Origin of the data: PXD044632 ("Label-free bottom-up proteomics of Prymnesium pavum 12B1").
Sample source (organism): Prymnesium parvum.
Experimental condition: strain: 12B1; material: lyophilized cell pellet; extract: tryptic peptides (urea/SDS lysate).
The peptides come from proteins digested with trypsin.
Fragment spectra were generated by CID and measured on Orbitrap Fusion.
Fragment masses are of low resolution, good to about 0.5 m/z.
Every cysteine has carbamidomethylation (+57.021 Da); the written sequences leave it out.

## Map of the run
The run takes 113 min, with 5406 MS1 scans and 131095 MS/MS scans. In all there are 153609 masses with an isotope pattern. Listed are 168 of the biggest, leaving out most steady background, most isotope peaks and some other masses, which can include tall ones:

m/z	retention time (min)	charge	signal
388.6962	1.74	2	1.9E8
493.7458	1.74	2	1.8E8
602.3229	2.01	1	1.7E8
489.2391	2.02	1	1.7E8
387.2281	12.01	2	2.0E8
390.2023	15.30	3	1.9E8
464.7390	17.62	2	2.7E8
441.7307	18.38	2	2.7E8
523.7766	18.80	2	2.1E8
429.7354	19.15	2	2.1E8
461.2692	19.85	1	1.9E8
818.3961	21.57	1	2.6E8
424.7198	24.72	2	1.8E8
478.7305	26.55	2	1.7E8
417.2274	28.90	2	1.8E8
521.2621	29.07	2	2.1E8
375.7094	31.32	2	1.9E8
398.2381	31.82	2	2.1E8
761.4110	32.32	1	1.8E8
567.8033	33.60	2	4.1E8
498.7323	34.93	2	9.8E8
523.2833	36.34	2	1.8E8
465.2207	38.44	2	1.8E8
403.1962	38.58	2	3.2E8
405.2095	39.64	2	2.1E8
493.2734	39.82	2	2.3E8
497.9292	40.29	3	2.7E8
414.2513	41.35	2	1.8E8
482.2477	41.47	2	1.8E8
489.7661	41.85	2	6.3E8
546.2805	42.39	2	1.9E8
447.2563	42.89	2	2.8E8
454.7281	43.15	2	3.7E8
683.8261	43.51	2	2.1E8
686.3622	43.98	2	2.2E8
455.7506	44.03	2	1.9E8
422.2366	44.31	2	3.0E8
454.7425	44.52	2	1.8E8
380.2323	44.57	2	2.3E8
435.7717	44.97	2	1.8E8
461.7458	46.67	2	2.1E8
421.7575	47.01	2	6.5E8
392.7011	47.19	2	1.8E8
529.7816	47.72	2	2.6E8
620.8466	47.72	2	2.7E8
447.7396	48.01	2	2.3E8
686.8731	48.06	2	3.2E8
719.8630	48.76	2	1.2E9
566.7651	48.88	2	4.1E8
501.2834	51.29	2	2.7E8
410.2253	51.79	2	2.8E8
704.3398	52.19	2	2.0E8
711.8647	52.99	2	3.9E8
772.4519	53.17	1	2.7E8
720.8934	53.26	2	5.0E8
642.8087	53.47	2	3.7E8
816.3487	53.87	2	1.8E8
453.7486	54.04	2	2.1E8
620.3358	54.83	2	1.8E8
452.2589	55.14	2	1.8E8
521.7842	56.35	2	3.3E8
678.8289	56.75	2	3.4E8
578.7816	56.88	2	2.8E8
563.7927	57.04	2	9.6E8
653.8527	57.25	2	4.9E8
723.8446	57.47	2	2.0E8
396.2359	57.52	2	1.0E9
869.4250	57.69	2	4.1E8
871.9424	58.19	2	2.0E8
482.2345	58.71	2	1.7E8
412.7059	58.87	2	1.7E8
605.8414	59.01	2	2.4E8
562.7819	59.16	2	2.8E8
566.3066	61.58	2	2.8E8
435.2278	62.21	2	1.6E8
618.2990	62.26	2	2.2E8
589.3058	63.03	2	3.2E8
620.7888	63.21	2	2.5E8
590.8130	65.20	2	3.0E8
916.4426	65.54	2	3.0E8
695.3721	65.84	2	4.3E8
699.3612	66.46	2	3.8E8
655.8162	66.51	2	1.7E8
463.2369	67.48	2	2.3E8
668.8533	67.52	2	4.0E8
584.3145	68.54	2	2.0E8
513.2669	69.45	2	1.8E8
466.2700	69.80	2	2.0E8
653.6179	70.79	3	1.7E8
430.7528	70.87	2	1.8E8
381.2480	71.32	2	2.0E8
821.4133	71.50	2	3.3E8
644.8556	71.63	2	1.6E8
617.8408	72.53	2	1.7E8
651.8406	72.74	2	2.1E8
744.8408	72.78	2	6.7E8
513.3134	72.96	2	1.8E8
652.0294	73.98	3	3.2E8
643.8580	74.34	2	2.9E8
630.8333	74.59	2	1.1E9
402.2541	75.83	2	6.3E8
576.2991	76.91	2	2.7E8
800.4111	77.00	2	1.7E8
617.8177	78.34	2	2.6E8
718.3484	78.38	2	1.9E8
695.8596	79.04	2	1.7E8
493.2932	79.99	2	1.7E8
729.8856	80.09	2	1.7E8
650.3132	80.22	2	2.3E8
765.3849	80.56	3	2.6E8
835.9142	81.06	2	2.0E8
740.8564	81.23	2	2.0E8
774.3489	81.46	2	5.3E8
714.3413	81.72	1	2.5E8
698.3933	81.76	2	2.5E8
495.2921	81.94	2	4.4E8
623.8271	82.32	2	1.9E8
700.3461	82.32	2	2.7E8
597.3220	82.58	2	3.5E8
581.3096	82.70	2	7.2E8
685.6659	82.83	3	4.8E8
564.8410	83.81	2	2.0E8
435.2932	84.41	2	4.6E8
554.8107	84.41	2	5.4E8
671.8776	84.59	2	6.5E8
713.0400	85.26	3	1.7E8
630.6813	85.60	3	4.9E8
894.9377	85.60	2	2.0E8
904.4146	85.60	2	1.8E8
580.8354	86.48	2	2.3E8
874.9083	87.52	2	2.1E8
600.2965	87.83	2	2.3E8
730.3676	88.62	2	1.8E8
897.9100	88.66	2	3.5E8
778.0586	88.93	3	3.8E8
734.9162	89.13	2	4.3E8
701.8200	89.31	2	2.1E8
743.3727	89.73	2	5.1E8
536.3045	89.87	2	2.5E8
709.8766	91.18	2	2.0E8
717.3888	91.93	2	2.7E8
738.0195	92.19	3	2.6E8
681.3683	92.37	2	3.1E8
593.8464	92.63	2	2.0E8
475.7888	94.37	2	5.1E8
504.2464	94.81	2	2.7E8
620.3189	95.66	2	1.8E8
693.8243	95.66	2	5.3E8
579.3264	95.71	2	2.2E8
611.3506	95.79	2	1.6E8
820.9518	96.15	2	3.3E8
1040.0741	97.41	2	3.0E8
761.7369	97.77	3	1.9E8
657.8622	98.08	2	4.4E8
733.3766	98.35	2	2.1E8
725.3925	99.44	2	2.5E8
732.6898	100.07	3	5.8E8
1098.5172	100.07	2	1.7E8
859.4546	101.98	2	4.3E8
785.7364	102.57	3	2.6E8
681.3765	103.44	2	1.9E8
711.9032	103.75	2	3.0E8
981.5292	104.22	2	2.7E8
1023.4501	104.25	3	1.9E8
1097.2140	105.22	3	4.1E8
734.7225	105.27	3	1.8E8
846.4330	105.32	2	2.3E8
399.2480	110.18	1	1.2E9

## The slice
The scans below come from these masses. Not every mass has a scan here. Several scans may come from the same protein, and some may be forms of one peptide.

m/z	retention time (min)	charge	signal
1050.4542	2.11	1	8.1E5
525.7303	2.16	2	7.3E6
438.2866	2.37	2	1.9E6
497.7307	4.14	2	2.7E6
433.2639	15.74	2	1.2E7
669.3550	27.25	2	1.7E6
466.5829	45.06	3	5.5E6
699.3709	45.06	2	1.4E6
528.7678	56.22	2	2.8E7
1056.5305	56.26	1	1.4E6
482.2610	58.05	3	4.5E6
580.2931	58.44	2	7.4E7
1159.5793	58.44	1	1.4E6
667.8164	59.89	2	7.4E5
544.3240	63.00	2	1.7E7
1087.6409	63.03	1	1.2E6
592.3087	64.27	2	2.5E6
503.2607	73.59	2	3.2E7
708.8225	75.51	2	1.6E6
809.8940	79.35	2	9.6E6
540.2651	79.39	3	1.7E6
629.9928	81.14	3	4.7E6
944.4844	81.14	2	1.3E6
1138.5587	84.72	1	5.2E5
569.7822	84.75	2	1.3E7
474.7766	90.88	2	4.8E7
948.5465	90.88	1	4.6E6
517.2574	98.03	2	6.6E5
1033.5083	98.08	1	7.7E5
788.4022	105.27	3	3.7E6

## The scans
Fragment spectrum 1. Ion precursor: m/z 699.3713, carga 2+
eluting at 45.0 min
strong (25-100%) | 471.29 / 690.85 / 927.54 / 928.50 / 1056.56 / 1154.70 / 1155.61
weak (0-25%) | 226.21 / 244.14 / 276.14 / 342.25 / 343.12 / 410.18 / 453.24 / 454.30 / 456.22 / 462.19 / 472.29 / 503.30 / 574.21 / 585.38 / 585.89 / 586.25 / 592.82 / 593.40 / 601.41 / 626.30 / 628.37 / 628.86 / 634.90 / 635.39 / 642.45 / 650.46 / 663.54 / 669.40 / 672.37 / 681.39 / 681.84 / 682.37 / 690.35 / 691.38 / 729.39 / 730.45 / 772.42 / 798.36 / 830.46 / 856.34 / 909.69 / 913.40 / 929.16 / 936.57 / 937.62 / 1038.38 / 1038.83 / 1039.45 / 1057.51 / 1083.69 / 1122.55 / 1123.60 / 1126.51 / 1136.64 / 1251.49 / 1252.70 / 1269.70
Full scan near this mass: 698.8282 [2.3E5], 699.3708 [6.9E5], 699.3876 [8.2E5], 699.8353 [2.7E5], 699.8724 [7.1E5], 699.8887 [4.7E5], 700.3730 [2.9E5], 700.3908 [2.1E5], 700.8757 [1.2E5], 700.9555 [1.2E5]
Fragment annotation:
- 276.14: y2
- 342.25: b4
- 453.24: b5-H2O
- 462.19: y3
- 471.29: b5
- 472.29: b5 iso1
- 592.82: y10^2
- 628.37: y11^2
- 669.40: b7
- 672.37: y5
- 690.85: prec-H2O^2
- 729.39: y6
- 730.45: y6 iso1
- 830.46: y7
- 927.54: y8
- 928.50: y8 iso1
- 936.57: b10
- 937.62: b10 iso1
- 1056.56: y9
- 1057.51: y9 iso1
- 1122.55: b11
Peptide call: AAAKEPTGPIWEK, very strong
From: 60S ribosomal protein L7a (AB1Y20_004130, A0AB34J8A0)

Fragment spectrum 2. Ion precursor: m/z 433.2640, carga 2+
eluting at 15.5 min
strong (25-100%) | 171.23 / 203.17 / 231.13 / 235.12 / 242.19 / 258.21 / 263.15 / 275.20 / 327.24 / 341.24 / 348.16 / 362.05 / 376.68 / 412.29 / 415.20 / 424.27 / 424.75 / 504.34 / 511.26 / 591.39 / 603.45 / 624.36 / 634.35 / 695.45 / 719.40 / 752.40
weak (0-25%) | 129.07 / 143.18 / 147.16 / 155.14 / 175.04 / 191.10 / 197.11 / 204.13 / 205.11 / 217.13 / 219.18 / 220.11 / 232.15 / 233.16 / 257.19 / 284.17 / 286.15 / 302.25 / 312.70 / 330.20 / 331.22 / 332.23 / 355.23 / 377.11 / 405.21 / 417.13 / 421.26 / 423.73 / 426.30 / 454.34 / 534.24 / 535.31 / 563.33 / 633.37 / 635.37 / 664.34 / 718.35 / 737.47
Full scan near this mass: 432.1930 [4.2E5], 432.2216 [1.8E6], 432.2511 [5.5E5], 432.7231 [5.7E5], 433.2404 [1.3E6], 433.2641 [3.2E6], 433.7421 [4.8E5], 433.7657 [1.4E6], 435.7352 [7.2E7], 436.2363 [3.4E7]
Fragment annotation:
- 143.18: a2
- 147.16: y1
- 171.23: b2
- 242.19: b3
- 257.19: y2-H2O
- 275.20: y2
- 312.70: y5^2
- 348.16: y6^2
- 355.23: b4
- 376.68: y7^2
- 412.29: y3
- 424.27: prec-H2O^2
- 454.34: b5
- 511.26: y4
- 591.39: b6
- 624.36: y5
- 695.45: y6
- 719.40: b7
- 752.40: y7
Peptide call: LGALVHQK, very strong
From: 60S ribosomal protein L7a (AB1Y20_004130, A0AB34J8A0)

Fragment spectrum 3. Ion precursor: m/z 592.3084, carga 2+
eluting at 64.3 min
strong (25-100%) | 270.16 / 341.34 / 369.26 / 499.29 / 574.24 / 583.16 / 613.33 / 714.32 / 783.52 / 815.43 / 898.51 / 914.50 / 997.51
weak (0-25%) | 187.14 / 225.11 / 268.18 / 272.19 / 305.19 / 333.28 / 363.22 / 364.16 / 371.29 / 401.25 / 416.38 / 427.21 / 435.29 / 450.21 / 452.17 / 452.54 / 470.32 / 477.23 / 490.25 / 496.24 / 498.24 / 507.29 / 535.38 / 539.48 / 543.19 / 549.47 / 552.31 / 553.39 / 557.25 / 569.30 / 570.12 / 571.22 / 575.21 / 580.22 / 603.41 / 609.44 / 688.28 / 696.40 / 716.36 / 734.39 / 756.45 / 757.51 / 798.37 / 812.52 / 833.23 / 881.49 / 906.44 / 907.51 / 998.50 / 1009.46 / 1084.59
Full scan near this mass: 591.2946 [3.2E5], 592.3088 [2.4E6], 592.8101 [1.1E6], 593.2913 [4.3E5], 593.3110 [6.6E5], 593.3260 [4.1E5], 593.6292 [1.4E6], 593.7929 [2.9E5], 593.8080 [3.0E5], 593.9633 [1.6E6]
Fragment annotation:
- 187.14: b2
- 268.18: b3-H2O
- 305.19: y5^2
- 333.28: y3
- 401.25: b4
- 470.32: b5-H2O
- 490.25: y9-H2O^2
- 496.24: y4
- 499.29: y9^2
- 557.25: b6-H2O
- 583.16: prec-H2O^2
- 609.44: y5
- 688.28: b7
- 696.40: y6
- 783.52: y7
- 881.49: y8-NH3
- 898.51: y8
- 997.51: y9
- 998.50: y9 iso1
- 1009.46: a10
- 1084.59: y10
Peptide call: VSVDSSLYSVK, strong
From: Glycosyl hydrolase family 32 N-terminal domain-containing protein (AB1Y20_003231, A0AB34JBF9)

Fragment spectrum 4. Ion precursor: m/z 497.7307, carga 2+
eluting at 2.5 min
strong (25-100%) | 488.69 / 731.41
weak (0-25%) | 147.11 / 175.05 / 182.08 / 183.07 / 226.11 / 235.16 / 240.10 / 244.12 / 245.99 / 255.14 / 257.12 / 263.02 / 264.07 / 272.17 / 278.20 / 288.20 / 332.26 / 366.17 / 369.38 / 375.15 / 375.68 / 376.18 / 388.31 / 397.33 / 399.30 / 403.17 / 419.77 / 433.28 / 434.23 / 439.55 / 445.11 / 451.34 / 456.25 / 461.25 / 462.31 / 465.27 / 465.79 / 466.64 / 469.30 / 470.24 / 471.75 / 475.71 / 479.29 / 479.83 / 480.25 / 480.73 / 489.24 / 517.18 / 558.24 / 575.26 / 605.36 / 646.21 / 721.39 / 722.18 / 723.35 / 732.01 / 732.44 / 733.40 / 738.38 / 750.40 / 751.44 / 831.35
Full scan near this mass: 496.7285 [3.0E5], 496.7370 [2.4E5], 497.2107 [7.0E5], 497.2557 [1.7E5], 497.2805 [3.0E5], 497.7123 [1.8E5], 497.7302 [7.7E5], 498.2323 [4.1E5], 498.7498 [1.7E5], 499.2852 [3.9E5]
Fragment annotation:
- 240.10: b2-NH3
- 332.26: y3
- 403.17: b3-NH3
- 461.25: y4
- 462.31: y4 iso1
- 488.69: prec-H2O^2
- 558.24: y5-NH3
- 575.26: y5
- 646.21: b5-NH3
- 721.39: y6-NH3
- 738.38: y6
Peptide call: QQYNENAK, very strong
From: 60S ribosomal protein L7a (AB1Y20_004130, A0AB34J8A0)

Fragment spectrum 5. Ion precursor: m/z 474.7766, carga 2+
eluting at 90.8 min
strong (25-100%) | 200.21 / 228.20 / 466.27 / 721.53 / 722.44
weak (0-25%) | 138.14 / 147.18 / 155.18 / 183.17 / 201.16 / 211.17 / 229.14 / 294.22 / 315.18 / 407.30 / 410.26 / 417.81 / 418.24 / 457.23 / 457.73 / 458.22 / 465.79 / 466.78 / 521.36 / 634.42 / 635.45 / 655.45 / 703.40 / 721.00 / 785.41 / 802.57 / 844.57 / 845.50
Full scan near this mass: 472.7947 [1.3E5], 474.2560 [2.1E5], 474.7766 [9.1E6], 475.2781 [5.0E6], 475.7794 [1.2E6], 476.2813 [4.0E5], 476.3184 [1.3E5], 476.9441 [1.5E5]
Fragment annotation:
- 147.18: y1
- 200.21: a2
- 211.17: b2-NH3
- 228.20: b2
- 294.22: y2
- 315.18: b3
- 407.30: y3
- 410.26: b4-H2O
- 417.81: y7^2
- 465.79: prec-H2O^2
- 521.36: y4
- 634.42: y5
- 635.45: y5 iso1
- 655.45: b6
- 703.40: y6-H2O
- 721.53: y6
- 722.44: y6 iso1
- 785.41: b7-NH3
- 802.57: b7
Peptide call: NLSLNLFK, very strong
From: 60S ribosomal protein L7a (AB1Y20_004130, A0AB34J8A0)

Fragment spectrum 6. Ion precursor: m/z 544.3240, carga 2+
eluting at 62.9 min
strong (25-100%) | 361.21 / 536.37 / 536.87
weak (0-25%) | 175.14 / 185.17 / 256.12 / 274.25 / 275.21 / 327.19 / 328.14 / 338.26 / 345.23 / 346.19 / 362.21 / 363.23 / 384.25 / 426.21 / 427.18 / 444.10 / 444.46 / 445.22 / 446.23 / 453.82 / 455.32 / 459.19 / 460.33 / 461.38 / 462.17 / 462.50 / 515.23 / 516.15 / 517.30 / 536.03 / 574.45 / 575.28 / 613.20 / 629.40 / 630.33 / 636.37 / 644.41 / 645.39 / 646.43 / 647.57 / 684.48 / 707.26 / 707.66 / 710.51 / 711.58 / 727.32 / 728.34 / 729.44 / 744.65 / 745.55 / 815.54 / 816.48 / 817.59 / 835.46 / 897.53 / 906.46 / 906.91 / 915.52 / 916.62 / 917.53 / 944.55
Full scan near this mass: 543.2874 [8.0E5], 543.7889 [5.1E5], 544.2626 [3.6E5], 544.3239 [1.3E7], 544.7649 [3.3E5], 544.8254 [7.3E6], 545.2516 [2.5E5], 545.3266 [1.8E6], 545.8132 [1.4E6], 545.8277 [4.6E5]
Fragment annotation:
- 175.14: y1
- 274.25: y2 or b3
- 327.19: b4-H2O
- 345.23: b4
- 361.21: y3
- 426.21: b5-H2O
- 460.33: y4
- 515.23: b6
- 644.41: y6
- 897.53: y9-H2O
- 915.52: y9
Peptide call: TATAVALVSVR, very strong
From: 60S ribosomal protein L7a (AB1Y20_004130, A0AB34J8A0)

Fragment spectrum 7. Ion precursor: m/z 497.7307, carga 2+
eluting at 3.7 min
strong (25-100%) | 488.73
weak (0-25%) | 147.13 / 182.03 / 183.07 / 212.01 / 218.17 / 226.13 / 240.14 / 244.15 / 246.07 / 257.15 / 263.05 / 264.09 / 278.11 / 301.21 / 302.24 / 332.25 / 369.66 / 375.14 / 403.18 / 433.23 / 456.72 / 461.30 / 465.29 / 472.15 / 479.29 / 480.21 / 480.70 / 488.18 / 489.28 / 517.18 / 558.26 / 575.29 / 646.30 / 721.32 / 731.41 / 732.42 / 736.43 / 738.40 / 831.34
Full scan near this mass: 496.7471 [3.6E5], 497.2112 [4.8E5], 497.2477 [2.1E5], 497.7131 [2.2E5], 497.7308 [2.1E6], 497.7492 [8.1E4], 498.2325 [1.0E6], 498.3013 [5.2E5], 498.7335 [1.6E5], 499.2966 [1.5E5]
The same precursor as scan 4. Shared peaks include scan 4's y3, y4, y5 and y6.
Fragment annotation:
- 240.14: b2-NH3
- 332.25: y3
- 403.18: b3-NH3
- 461.30: y4
- 488.73: prec-H2O^2
- 517.18: b4-NH3
- 575.29: y5
- 646.30: b5-NH3
- 721.32: y6-NH3
- 738.40: y6
- 831.34: b7-NH3
Peptide call: QQYNENAK, very strong
From: 60S ribosomal protein L7a (AB1Y20_004130, A0AB34J8A0)

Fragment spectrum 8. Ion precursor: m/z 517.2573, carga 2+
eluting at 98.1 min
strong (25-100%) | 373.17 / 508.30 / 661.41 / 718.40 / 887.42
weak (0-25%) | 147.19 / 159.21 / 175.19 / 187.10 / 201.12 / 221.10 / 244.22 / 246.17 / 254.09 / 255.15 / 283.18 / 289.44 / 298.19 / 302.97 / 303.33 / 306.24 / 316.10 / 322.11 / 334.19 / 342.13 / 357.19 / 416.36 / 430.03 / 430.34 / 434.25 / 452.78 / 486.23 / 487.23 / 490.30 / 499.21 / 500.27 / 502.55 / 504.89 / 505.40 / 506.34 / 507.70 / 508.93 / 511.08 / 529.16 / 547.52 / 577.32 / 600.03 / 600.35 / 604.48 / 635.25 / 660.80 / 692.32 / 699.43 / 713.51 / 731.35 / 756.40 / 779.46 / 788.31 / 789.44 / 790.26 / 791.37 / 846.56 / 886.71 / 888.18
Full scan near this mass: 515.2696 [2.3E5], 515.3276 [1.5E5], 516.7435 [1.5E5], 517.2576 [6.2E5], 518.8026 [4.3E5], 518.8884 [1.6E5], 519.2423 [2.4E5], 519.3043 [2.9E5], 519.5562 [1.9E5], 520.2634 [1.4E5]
Fragment annotation:
- 147.19: y1
- 159.21: Imm-W
- 246.17: y2
- 298.19: b2-H2O
- 303.33: y3
- 316.10: b2
- 373.17: b3
- 430.34: b4
- 434.25: y4
- 452.78: y9^2
- 487.23: b5
- 508.30: prec-H2O^2
- 600.35: b6
- 604.48: y6
- 661.41: y7
- 718.40: y8
- 731.35: b7
- 788.31: b8
- 887.42: b9
Peptide call: [Formyl]-TWGGGIMGVK, strong
From: 60S ribosomal protein L7a (AB1Y20_004130, A0AB34J8A0)

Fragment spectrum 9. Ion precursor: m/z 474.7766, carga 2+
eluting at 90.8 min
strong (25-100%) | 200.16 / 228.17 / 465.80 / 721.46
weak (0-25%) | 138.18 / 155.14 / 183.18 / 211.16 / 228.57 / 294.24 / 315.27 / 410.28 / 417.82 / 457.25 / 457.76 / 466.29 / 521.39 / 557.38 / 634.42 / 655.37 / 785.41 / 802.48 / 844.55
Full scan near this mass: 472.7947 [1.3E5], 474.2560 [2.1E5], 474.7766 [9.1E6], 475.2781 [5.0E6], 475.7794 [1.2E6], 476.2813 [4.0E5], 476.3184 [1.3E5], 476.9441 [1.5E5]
The same precursor as scan 5 and at about the same time. The peaks in common include scan 5's b3, b6, b7, y2, y4, y5, y6 and y7^2.
Fragment annotation:
- 200.16: a2
- 211.16: b2-NH3
- 228.17: b2
- 294.24: y2
- 315.27: b3
- 410.28: b4-H2O
- 417.82: y7^2
- 465.80: prec-H2O^2
- 521.39: y4
- 634.42: y5
- 655.37: b6
- 721.46: y6
- 785.41: b7-NH3
- 802.48: b7
Peptide call: NLSLNLFK, very strong
From: 60S ribosomal protein L7a (AB1Y20_004130, A0AB34J8A0)

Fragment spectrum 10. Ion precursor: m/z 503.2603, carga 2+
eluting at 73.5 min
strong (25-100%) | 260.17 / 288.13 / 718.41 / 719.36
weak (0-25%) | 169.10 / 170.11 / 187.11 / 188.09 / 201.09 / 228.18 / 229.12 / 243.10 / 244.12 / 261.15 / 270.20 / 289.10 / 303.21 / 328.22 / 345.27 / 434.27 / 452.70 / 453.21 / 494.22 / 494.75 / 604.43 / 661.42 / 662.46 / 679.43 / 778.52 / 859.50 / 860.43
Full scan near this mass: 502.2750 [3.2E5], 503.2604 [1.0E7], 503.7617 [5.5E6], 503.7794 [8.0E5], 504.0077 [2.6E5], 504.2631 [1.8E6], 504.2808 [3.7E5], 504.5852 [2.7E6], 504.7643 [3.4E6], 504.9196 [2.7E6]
Compared with scan 8, the neutral mass is about 27.99 Da lighter. Shared peaks include scan 8's y3, y4, y7, y8 and y9^2. Shifted by that mass: that scan's b2 to 288.13, b3 to 345.27, b9 to 859.50.
Fragment annotation:
- 260.17: a2
- 288.13: b2
- 303.21: y3
- 345.27: b3
- 434.27: y4
- 452.70: y9^2
- 494.22: prec-H2O^2
- 661.42: y7
- 662.46: y7 iso1
- 718.41: y8
- 719.36: y8 iso1
- 859.50: b9
- 860.43: b9 iso1
Peptide call: TWGGGIMGVK, very strong
From: 60S ribosomal protein L7a (AB1Y20_004130, A0AB34J8A0)

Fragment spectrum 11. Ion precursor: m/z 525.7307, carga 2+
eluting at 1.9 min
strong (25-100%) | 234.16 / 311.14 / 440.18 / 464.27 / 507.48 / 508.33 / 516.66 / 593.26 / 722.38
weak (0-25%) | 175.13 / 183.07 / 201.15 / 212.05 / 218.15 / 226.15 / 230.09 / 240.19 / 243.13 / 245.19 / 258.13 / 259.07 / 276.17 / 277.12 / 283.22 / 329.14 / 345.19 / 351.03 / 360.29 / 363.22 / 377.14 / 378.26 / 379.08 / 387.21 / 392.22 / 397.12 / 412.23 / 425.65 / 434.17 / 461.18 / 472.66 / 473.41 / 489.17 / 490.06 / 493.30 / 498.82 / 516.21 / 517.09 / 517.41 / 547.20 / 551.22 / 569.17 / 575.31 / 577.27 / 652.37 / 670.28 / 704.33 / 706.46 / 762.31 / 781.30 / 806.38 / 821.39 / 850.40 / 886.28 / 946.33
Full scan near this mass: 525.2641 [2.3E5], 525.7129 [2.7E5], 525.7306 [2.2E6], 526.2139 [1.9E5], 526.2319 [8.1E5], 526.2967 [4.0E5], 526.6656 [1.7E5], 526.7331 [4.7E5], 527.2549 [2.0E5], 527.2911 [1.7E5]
Fragment annotation:
- 183.07: b2-H2O
- 201.15: b2
- 230.09: a3
- 234.16: y2
- 240.19: b3-H2O
- 258.13: b3
- 311.14: b4-H2O
- 329.14: b4
- 345.19: y3-H2O
- 363.22: y3
- 425.65: y8^2
- 440.18: b5-H2O
- 464.27: y4
- 516.66: prec-H2O^2
- 569.17: b6-H2O
- 575.31: y5-H2O
- 593.26: y5
- 670.28: b7-H2O
- 704.33: y6-H2O
- 722.38: y6
- 850.40: y8
- 886.28: b9-H2O
Peptide call: EAGAEETESK, very strong
From: 60S ribosomal protein L7a (AB1Y20_004130, A0AB34J8A0)

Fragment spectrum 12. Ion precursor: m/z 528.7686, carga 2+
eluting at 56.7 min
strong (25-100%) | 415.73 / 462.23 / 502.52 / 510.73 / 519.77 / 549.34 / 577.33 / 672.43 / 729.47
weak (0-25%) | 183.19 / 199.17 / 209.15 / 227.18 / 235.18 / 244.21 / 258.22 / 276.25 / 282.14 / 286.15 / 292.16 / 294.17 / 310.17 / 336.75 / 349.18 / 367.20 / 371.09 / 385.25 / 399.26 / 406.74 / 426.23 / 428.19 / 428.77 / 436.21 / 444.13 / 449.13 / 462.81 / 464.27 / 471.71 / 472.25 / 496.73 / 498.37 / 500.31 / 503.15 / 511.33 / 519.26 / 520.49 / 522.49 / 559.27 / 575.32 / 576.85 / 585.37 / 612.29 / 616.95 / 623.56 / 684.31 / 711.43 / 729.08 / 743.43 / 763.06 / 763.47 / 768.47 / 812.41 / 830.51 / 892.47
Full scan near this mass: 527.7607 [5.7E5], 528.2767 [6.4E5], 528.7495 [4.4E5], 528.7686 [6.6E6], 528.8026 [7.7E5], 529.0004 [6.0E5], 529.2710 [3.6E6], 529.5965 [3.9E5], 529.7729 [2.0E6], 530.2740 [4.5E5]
Compared with scan 1, this peptide measures about 341.21 Da lighter. Recurring here: that scan's y2, y3, y5, y6 and y7.
Fragment annotation:
- 199.17: a2
- 209.15: b2-H2O
- 227.18: b2
- 258.22: y2-H2O
- 276.25: y2
- 310.17: b3-H2O
- 336.75: y5^2
- 367.20: b4-H2O
- 385.25: b4
- 415.73: y7^2
- 462.23: y3
- 519.77: prec-H2O^2
- 575.32: y4
- 577.33: b6-H2O
- 672.43: y5
- 711.43: y6-H2O
- 729.47: y6
- 763.47: b7-H2O
- 812.41: y7-H2O
- 830.51: y7
- 892.47: b8-H2O
Peptide call: EPTGPIWEK, very strong
From: 60S ribosomal protein L7a (AB1Y20_004130, A0AB34J8A0)

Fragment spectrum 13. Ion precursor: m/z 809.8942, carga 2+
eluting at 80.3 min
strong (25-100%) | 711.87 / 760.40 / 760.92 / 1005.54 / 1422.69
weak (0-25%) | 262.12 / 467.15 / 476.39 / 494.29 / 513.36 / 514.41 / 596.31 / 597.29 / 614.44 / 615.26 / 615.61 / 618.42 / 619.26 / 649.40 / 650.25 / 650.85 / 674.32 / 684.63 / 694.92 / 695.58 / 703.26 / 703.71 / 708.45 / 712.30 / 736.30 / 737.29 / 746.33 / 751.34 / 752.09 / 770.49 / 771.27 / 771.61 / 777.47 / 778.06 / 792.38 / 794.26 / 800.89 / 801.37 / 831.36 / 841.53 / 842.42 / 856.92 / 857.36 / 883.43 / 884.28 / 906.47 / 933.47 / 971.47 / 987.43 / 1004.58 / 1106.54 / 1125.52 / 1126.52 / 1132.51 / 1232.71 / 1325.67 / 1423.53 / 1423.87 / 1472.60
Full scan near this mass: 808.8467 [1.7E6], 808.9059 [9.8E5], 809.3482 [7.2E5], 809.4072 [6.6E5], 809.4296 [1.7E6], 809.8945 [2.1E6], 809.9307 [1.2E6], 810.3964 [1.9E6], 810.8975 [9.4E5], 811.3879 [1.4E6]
Fragment annotation:
- 262.12: y2
- 476.39: b5-H2O
- 494.29: b5
- 649.40: y5
- 708.45: a7
- 711.87: y12^2
- 736.30: y6
- 737.29: y6 iso1
- 760.40: y13^2
- 800.89: prec-H2O^2
- 883.43: y7 or b8
- 1125.52: y9
- 1126.52: y9 iso1
- 1325.67: y11
- 1422.69: y12
- 1423.53: y12 iso1
- 1472.60: b13
Peptide call: VPPSINQFSNCLDK, very strong
From: 60S ribosomal protein L7a (AB1Y20_004130, A0AB34J8A0)

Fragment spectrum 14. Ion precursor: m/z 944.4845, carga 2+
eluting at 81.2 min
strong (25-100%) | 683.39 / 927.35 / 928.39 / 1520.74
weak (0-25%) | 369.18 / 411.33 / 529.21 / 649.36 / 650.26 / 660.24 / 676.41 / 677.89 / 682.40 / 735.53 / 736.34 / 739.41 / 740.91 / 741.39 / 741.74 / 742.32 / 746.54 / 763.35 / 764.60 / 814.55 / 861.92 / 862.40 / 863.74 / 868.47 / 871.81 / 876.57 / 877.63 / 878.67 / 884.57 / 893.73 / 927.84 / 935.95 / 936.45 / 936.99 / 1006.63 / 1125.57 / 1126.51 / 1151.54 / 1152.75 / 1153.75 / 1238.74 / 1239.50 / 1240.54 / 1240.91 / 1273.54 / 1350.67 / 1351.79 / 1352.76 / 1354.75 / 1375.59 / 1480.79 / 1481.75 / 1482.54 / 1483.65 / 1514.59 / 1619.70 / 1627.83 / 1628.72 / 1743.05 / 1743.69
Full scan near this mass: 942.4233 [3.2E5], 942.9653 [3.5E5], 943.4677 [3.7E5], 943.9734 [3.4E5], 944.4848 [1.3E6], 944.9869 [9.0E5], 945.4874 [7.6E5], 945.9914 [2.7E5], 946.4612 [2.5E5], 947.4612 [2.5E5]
Against scan 13, this peptide measures about 269.18 Da heavier. Recurring here: that scan's y5, y6 and y9. Moved by the same mass: scan 13's b5 to 763.35 (b7 here).
Fragment annotation:
- 369.18: b3
- 649.36: y5
- 650.26: b6
- 735.53: a7
- 736.34: y6
- 746.54: b7-NH3
- 763.35: b7
- 877.63: b8
- 878.67: b8 iso1
- 1125.57: y9
- 1126.51: y9 iso1
- 1152.75: b10
- 1238.74: y10
Peptide call: LRVPPSINQFSNCLDK, strong
From: 60S ribosomal protein L7a (AB1Y20_004130, A0AB34J8A0)

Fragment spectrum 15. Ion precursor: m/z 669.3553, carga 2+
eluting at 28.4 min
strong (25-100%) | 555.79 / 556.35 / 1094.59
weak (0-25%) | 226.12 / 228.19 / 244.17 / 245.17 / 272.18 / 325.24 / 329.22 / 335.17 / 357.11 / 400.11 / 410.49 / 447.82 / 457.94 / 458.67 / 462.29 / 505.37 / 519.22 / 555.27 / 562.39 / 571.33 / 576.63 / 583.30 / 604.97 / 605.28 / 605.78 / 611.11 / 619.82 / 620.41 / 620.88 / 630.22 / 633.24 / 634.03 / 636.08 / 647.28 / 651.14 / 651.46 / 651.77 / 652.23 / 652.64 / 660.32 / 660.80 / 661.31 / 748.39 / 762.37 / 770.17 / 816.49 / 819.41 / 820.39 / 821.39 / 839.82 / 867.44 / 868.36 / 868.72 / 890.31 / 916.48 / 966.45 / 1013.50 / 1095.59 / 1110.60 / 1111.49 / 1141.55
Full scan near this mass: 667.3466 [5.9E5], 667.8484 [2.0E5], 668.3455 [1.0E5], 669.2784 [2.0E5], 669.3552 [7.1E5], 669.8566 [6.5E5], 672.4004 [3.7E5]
Fragment annotation:
- 226.12: y2-H2O
- 228.19: b2
- 244.17: y2
- 519.22: b5
- 555.79: y10^2
- 605.28: y11^2
- 633.24: y5-H2O
- 651.46: y5
- 660.32: prec-H2O^2
- 819.41: y7
- 820.39: y7 iso1
- 916.48: y8
- 1013.50: y9
- 1094.59: b10
- 1095.59: b10 iso1
- 1110.60: y10
- 1111.49: y10 iso1
Peptide call: KVPPPAPYEDPK, very strong
From: 60S ribosomal protein L7a (AB1Y20_004130, A0AB34J8A0)

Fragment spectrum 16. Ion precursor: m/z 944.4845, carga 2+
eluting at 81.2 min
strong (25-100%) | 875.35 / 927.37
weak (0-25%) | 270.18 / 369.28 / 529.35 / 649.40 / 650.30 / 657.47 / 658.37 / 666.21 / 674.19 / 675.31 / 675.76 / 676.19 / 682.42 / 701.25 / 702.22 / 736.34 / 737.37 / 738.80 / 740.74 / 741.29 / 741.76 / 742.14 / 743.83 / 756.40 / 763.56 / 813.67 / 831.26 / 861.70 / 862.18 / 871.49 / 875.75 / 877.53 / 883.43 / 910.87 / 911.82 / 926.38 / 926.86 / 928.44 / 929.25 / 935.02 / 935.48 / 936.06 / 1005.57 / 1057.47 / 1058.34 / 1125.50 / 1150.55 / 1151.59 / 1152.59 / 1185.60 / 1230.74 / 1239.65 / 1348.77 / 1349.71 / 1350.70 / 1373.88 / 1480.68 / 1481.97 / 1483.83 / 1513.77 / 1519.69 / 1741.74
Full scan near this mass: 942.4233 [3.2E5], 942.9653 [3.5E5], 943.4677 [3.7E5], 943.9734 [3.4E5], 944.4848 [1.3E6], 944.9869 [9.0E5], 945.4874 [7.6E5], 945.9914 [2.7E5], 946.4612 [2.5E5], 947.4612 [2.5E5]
Same precursor as scan 14 and at about the same time. The peaks in common include scan 14's b3, b7, b8, y5, y6 and y9.
Fragment annotation:
- 270.18: b2
- 369.28: b3
- 649.40: y5
- 736.34: y6
- 763.56: b7
- 877.53: b8
- 883.43: y7
- 935.48: prec-H2O^2
- 1005.57: b9
- 1125.50: y9
- 1239.65: b11
- 1513.77: b13
- 1519.69: y13
- 1741.74: b15
Peptide call: LRVPPSINQFSNCLDK, very strong
From: 60S ribosomal protein L7a (AB1Y20_004130, A0AB34J8A0)

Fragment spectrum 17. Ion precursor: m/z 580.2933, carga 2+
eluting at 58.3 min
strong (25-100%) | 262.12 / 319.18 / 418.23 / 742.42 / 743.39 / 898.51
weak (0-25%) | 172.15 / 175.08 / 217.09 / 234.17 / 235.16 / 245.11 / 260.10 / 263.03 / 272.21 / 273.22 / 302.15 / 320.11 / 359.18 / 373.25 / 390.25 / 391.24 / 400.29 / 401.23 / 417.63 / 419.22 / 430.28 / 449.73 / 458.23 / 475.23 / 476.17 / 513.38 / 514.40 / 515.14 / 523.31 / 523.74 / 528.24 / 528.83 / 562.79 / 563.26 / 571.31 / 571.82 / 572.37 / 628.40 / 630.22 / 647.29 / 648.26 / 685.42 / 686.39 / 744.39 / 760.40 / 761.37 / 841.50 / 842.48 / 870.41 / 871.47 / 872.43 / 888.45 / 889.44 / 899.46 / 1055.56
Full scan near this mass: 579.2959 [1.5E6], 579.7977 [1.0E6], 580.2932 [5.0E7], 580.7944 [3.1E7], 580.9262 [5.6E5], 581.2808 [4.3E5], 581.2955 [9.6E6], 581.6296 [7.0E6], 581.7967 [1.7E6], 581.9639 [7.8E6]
Fragment annotation:
- 234.17: a2
- 245.11: b2-NH3
- 262.12: b2
- 272.21: y2
- 302.15: b3-NH3
- 319.18: b3
- 390.25: a4
- 400.29: y3
- 418.23: b4
- 419.22: b4 iso1
- 449.73: y9^2
- 458.23: b5-NH3
- 475.23: b5
- 476.17: b5 iso1
- 513.38: y4
- 523.31: y10^2
- 571.31: prec-H2O^2
- 628.40: y5
- 647.29: b7
- 648.26: b7 iso1
- 685.42: y6
- 686.39: y6 iso1
- 742.42: y7
- 743.39: y7 iso1
- 760.40: b8
- 761.37: b8 iso1
- 841.50: y8
- 842.48: y8 iso1
- 870.41: b9-H2O
- 871.47: b9-NH3
- 872.43: b9-NH3 iso1
- 888.45: b9
- 889.44: b9 iso1
- 898.51: y9
- 899.46: y9 iso1
Peptide call: NFGVGGDIQPR, very strong
From: 60S ribosomal protein L7a (AB1Y20_004130, A0AB34J8A0)

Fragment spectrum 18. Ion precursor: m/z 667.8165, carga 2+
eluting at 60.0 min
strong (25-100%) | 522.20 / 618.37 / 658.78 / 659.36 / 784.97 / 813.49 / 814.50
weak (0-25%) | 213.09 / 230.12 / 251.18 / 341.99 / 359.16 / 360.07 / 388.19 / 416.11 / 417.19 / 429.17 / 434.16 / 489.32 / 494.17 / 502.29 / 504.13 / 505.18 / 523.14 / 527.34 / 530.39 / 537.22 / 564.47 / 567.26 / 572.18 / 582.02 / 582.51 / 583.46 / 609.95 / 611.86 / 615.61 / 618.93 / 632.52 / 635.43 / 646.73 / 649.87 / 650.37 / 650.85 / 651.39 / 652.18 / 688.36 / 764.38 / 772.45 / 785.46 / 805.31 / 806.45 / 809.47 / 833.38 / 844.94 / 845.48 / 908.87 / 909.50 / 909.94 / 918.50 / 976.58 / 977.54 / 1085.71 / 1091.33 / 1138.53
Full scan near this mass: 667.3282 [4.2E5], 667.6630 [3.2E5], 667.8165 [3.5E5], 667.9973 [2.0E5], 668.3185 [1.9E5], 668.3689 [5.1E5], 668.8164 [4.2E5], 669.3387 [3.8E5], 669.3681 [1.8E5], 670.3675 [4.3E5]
Fragment annotation:
- 213.09: b2-NH3
- 230.12: b2
- 359.16: b3
- 360.07: b3 iso1
- 388.19: y4
- 494.17: a4
- 502.29: y5
- 504.13: b4-H2O
- 505.18: b4-NH3
- 522.20: b4
- 523.14: b4 iso1
- 658.78: prec-H2O^2
- 813.49: y8
- 814.50: y8 iso1
- 833.38: b7
- 976.58: y9
- 977.54: y9 iso1
Peptide call: DNEYPTLNGGVR, very strong
From: Glycosyl hydrolase family 32 N-terminal domain-containing protein (AB1Y20_003231, A0AB34JBF9)

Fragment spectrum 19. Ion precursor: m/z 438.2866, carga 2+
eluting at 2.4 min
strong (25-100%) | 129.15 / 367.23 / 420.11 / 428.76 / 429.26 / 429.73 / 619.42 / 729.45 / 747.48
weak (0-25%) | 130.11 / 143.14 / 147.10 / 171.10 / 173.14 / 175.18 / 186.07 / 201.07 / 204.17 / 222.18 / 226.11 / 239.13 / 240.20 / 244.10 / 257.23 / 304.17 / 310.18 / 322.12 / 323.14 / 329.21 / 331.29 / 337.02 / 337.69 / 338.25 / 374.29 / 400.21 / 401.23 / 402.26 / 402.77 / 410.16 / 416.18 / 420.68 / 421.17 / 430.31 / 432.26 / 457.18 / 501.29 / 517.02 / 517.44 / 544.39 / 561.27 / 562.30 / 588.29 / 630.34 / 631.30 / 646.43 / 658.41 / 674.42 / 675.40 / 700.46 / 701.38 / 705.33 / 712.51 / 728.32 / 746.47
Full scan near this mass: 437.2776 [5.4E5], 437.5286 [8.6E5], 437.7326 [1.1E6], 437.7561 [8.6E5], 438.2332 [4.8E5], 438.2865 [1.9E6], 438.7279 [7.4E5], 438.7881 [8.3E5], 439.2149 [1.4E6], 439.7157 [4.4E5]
Fragment annotation:
- 129.15: y1-H2O
- 147.10: y1
- 239.13: b2-H2O
- 240.20: b2-NH3
- 257.23: b2
- 310.18: y5^2
- 374.29: y6^2
- 429.26: prec-H2O^2
- 619.42: y5
- 630.34: b5
- 712.51: b6-NH3
- 729.45: b6
- 747.48: y6
Peptide call: KKPLYVK, weak
From: 60S ribosomal protein L7a (AB1Y20_004130, A0AB34J8A0), if the peptide is right

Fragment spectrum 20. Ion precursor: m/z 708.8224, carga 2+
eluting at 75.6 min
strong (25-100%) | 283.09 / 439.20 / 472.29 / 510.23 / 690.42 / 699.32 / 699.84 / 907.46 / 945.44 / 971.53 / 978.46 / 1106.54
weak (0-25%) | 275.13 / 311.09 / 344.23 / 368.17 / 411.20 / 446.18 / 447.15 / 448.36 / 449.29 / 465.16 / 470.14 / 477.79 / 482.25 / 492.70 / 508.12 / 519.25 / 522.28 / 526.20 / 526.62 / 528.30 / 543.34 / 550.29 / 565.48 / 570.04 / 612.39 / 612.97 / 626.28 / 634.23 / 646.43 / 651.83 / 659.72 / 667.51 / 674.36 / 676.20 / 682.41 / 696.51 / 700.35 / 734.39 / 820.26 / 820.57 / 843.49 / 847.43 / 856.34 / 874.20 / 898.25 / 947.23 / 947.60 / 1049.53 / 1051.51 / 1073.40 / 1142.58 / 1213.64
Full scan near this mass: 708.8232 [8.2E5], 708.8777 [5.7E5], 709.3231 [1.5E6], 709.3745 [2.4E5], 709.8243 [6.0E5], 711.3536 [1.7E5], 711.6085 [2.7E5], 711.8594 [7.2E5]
Fragment annotation:
- 275.13: y3
- 283.09: a2
- 311.09: b2
- 344.23: y7-H2O^2
- 368.17: b3
- 411.20: a4
- 439.20: b4
- 482.25: a5
- 510.23: b5
- 519.25: y5
- 626.28: y13-H2O^2
- 634.23: y6
- 699.84: prec-H2O^2
- 820.26: y8
- 898.25: b9
- 907.46: y9
- 978.46: y10
- 1049.53: y11
- 1106.54: y12
- 1142.58: b11
- 1213.64: b12
Peptide call: FYGAASDADMLAGK, very strong
From: Glycosyl hydrolase family 32 N-terminal domain-containing protein (AB1Y20_003231, A0AB34JBF9)

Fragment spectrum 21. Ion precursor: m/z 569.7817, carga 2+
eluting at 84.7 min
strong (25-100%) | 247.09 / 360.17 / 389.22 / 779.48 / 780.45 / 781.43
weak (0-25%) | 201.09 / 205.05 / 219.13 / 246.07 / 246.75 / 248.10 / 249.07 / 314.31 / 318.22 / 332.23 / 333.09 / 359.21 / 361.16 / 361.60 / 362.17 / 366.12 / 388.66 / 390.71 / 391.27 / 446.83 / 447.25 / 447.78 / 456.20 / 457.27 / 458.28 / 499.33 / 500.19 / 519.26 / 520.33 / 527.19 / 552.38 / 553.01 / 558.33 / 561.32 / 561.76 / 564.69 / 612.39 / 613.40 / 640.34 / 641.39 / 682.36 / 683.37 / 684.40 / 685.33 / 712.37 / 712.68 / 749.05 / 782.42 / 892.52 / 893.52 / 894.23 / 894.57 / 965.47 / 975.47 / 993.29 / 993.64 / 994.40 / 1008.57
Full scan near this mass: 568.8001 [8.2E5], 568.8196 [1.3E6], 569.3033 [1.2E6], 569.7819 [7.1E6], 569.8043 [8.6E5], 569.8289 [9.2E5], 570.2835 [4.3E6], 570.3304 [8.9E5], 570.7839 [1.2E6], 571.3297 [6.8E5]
Fragment annotation:
- 219.13: a2
- 247.09: b2
- 332.23: a3
- 360.17: b3
- 447.25: y7^2
- 457.27: b4
- 682.36: y5
- 779.48: y6
- 780.45: b6
- 781.43: b6 iso1
- 892.52: y7
- 893.52: b7
Peptide call: MDIPYCIVK, very strong
From: 60S ribosomal protein L7a (AB1Y20_004130, A0AB34J8A0)

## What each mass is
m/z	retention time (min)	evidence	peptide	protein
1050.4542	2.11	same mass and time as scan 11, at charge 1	EAGAEETESK	60S ribosomal protein L7a (A0AB34J8A0)
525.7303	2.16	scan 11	EAGAEETESK	60S ribosomal protein L7a (A0AB34J8A0)
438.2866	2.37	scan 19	KKPLYVK (uncertain)	60S ribosomal protein L7a (A0AB34J8A0), if the peptide is right
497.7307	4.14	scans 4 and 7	QQYNENAK	60S ribosomal protein L7a (A0AB34J8A0)
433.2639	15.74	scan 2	LGALVHQK	60S ribosomal protein L7a (A0AB34J8A0)
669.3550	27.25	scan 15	KVPPPAPYEDPK	60S ribosomal protein L7a (A0AB34J8A0)
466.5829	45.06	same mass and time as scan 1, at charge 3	AAAKEPTGPIWEK	60S ribosomal protein L7a (A0AB34J8A0)
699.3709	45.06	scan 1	AAAKEPTGPIWEK	60S ribosomal protein L7a (A0AB34J8A0)
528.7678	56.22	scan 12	EPTGPIWEK	60S ribosomal protein L7a (A0AB34J8A0)
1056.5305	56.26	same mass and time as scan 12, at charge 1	EPTGPIWEK	60S ribosomal protein L7a (A0AB34J8A0)
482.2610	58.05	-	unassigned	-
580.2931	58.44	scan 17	NFGVGGDIQPR	60S ribosomal protein L7a (A0AB34J8A0)
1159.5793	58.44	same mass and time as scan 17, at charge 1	NFGVGGDIQPR	60S ribosomal protein L7a (A0AB34J8A0)
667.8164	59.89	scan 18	DNEYPTLNGGVR	Glycosyl hydrolase family 32 N-terminal domain-containing protein (A0AB34JBF9)
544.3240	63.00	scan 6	TATAVALVSVR	60S ribosomal protein L7a (A0AB34J8A0)
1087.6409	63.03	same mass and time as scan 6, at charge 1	TATAVALVSVR	60S ribosomal protein L7a (A0AB34J8A0)
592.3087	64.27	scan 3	VSVDSSLYSVK	Glycosyl hydrolase family 32 N-terminal domain-containing protein (A0AB34JBF9)
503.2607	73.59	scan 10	TWGGGIMGVK	60S ribosomal protein L7a (A0AB34J8A0)
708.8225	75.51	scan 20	FYGAASDADMLAGK	Glycosyl hydrolase family 32 N-terminal domain-containing protein (A0AB34JBF9)
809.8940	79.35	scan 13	VPPSINQFSNCLDK	60S ribosomal protein L7a (A0AB34J8A0)
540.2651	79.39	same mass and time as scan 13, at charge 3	VPPSINQFSNCLDK	60S ribosomal protein L7a (A0AB34J8A0)
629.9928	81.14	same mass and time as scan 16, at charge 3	LRVPPSINQFSNCLDK	60S ribosomal protein L7a (A0AB34J8A0)
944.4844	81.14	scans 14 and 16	LRVPPSINQFSNCLDK	60S ribosomal protein L7a (A0AB34J8A0)
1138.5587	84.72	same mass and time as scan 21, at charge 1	MDIPYCIVK	60S ribosomal protein L7a (A0AB34J8A0)
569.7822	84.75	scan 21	MDIPYCIVK	60S ribosomal protein L7a (A0AB34J8A0)
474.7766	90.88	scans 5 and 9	NLSLNLFK	60S ribosomal protein L7a (A0AB34J8A0)
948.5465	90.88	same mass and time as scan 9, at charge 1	NLSLNLFK	60S ribosomal protein L7a (A0AB34J8A0)
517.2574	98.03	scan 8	[Formyl]-TWGGGIMGVK	60S ribosomal protein L7a (A0AB34J8A0)
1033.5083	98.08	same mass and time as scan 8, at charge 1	[Formyl]-TWGGGIMGVK	60S ribosomal protein L7a (A0AB34J8A0)
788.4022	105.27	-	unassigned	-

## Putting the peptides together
- Scans 1, 2, 4, 5, 6, 7, 8, 9, 10, 11, 12, 13, 14, 15, 16, 17 and 21: 13 peptides of 60S ribosomal protein L7a (AB1Y20_004130, A0AB34J8A0). These scans cover residues 11-22, 25-37, 41-51, 77-100, 125-134, 181-189, 194-212, 228-235 and 240-249 of its 271 residues. Scan 19 may belong here too.
- Scans 3, 18 and 20: 3 peptides of Glycosyl hydrolase family 32 N-terminal domain-containing protein (AB1Y20_003231, A0AB34JBF9). These scans cover residues 237-250, 346-357 and 639-649 of its 666 residues.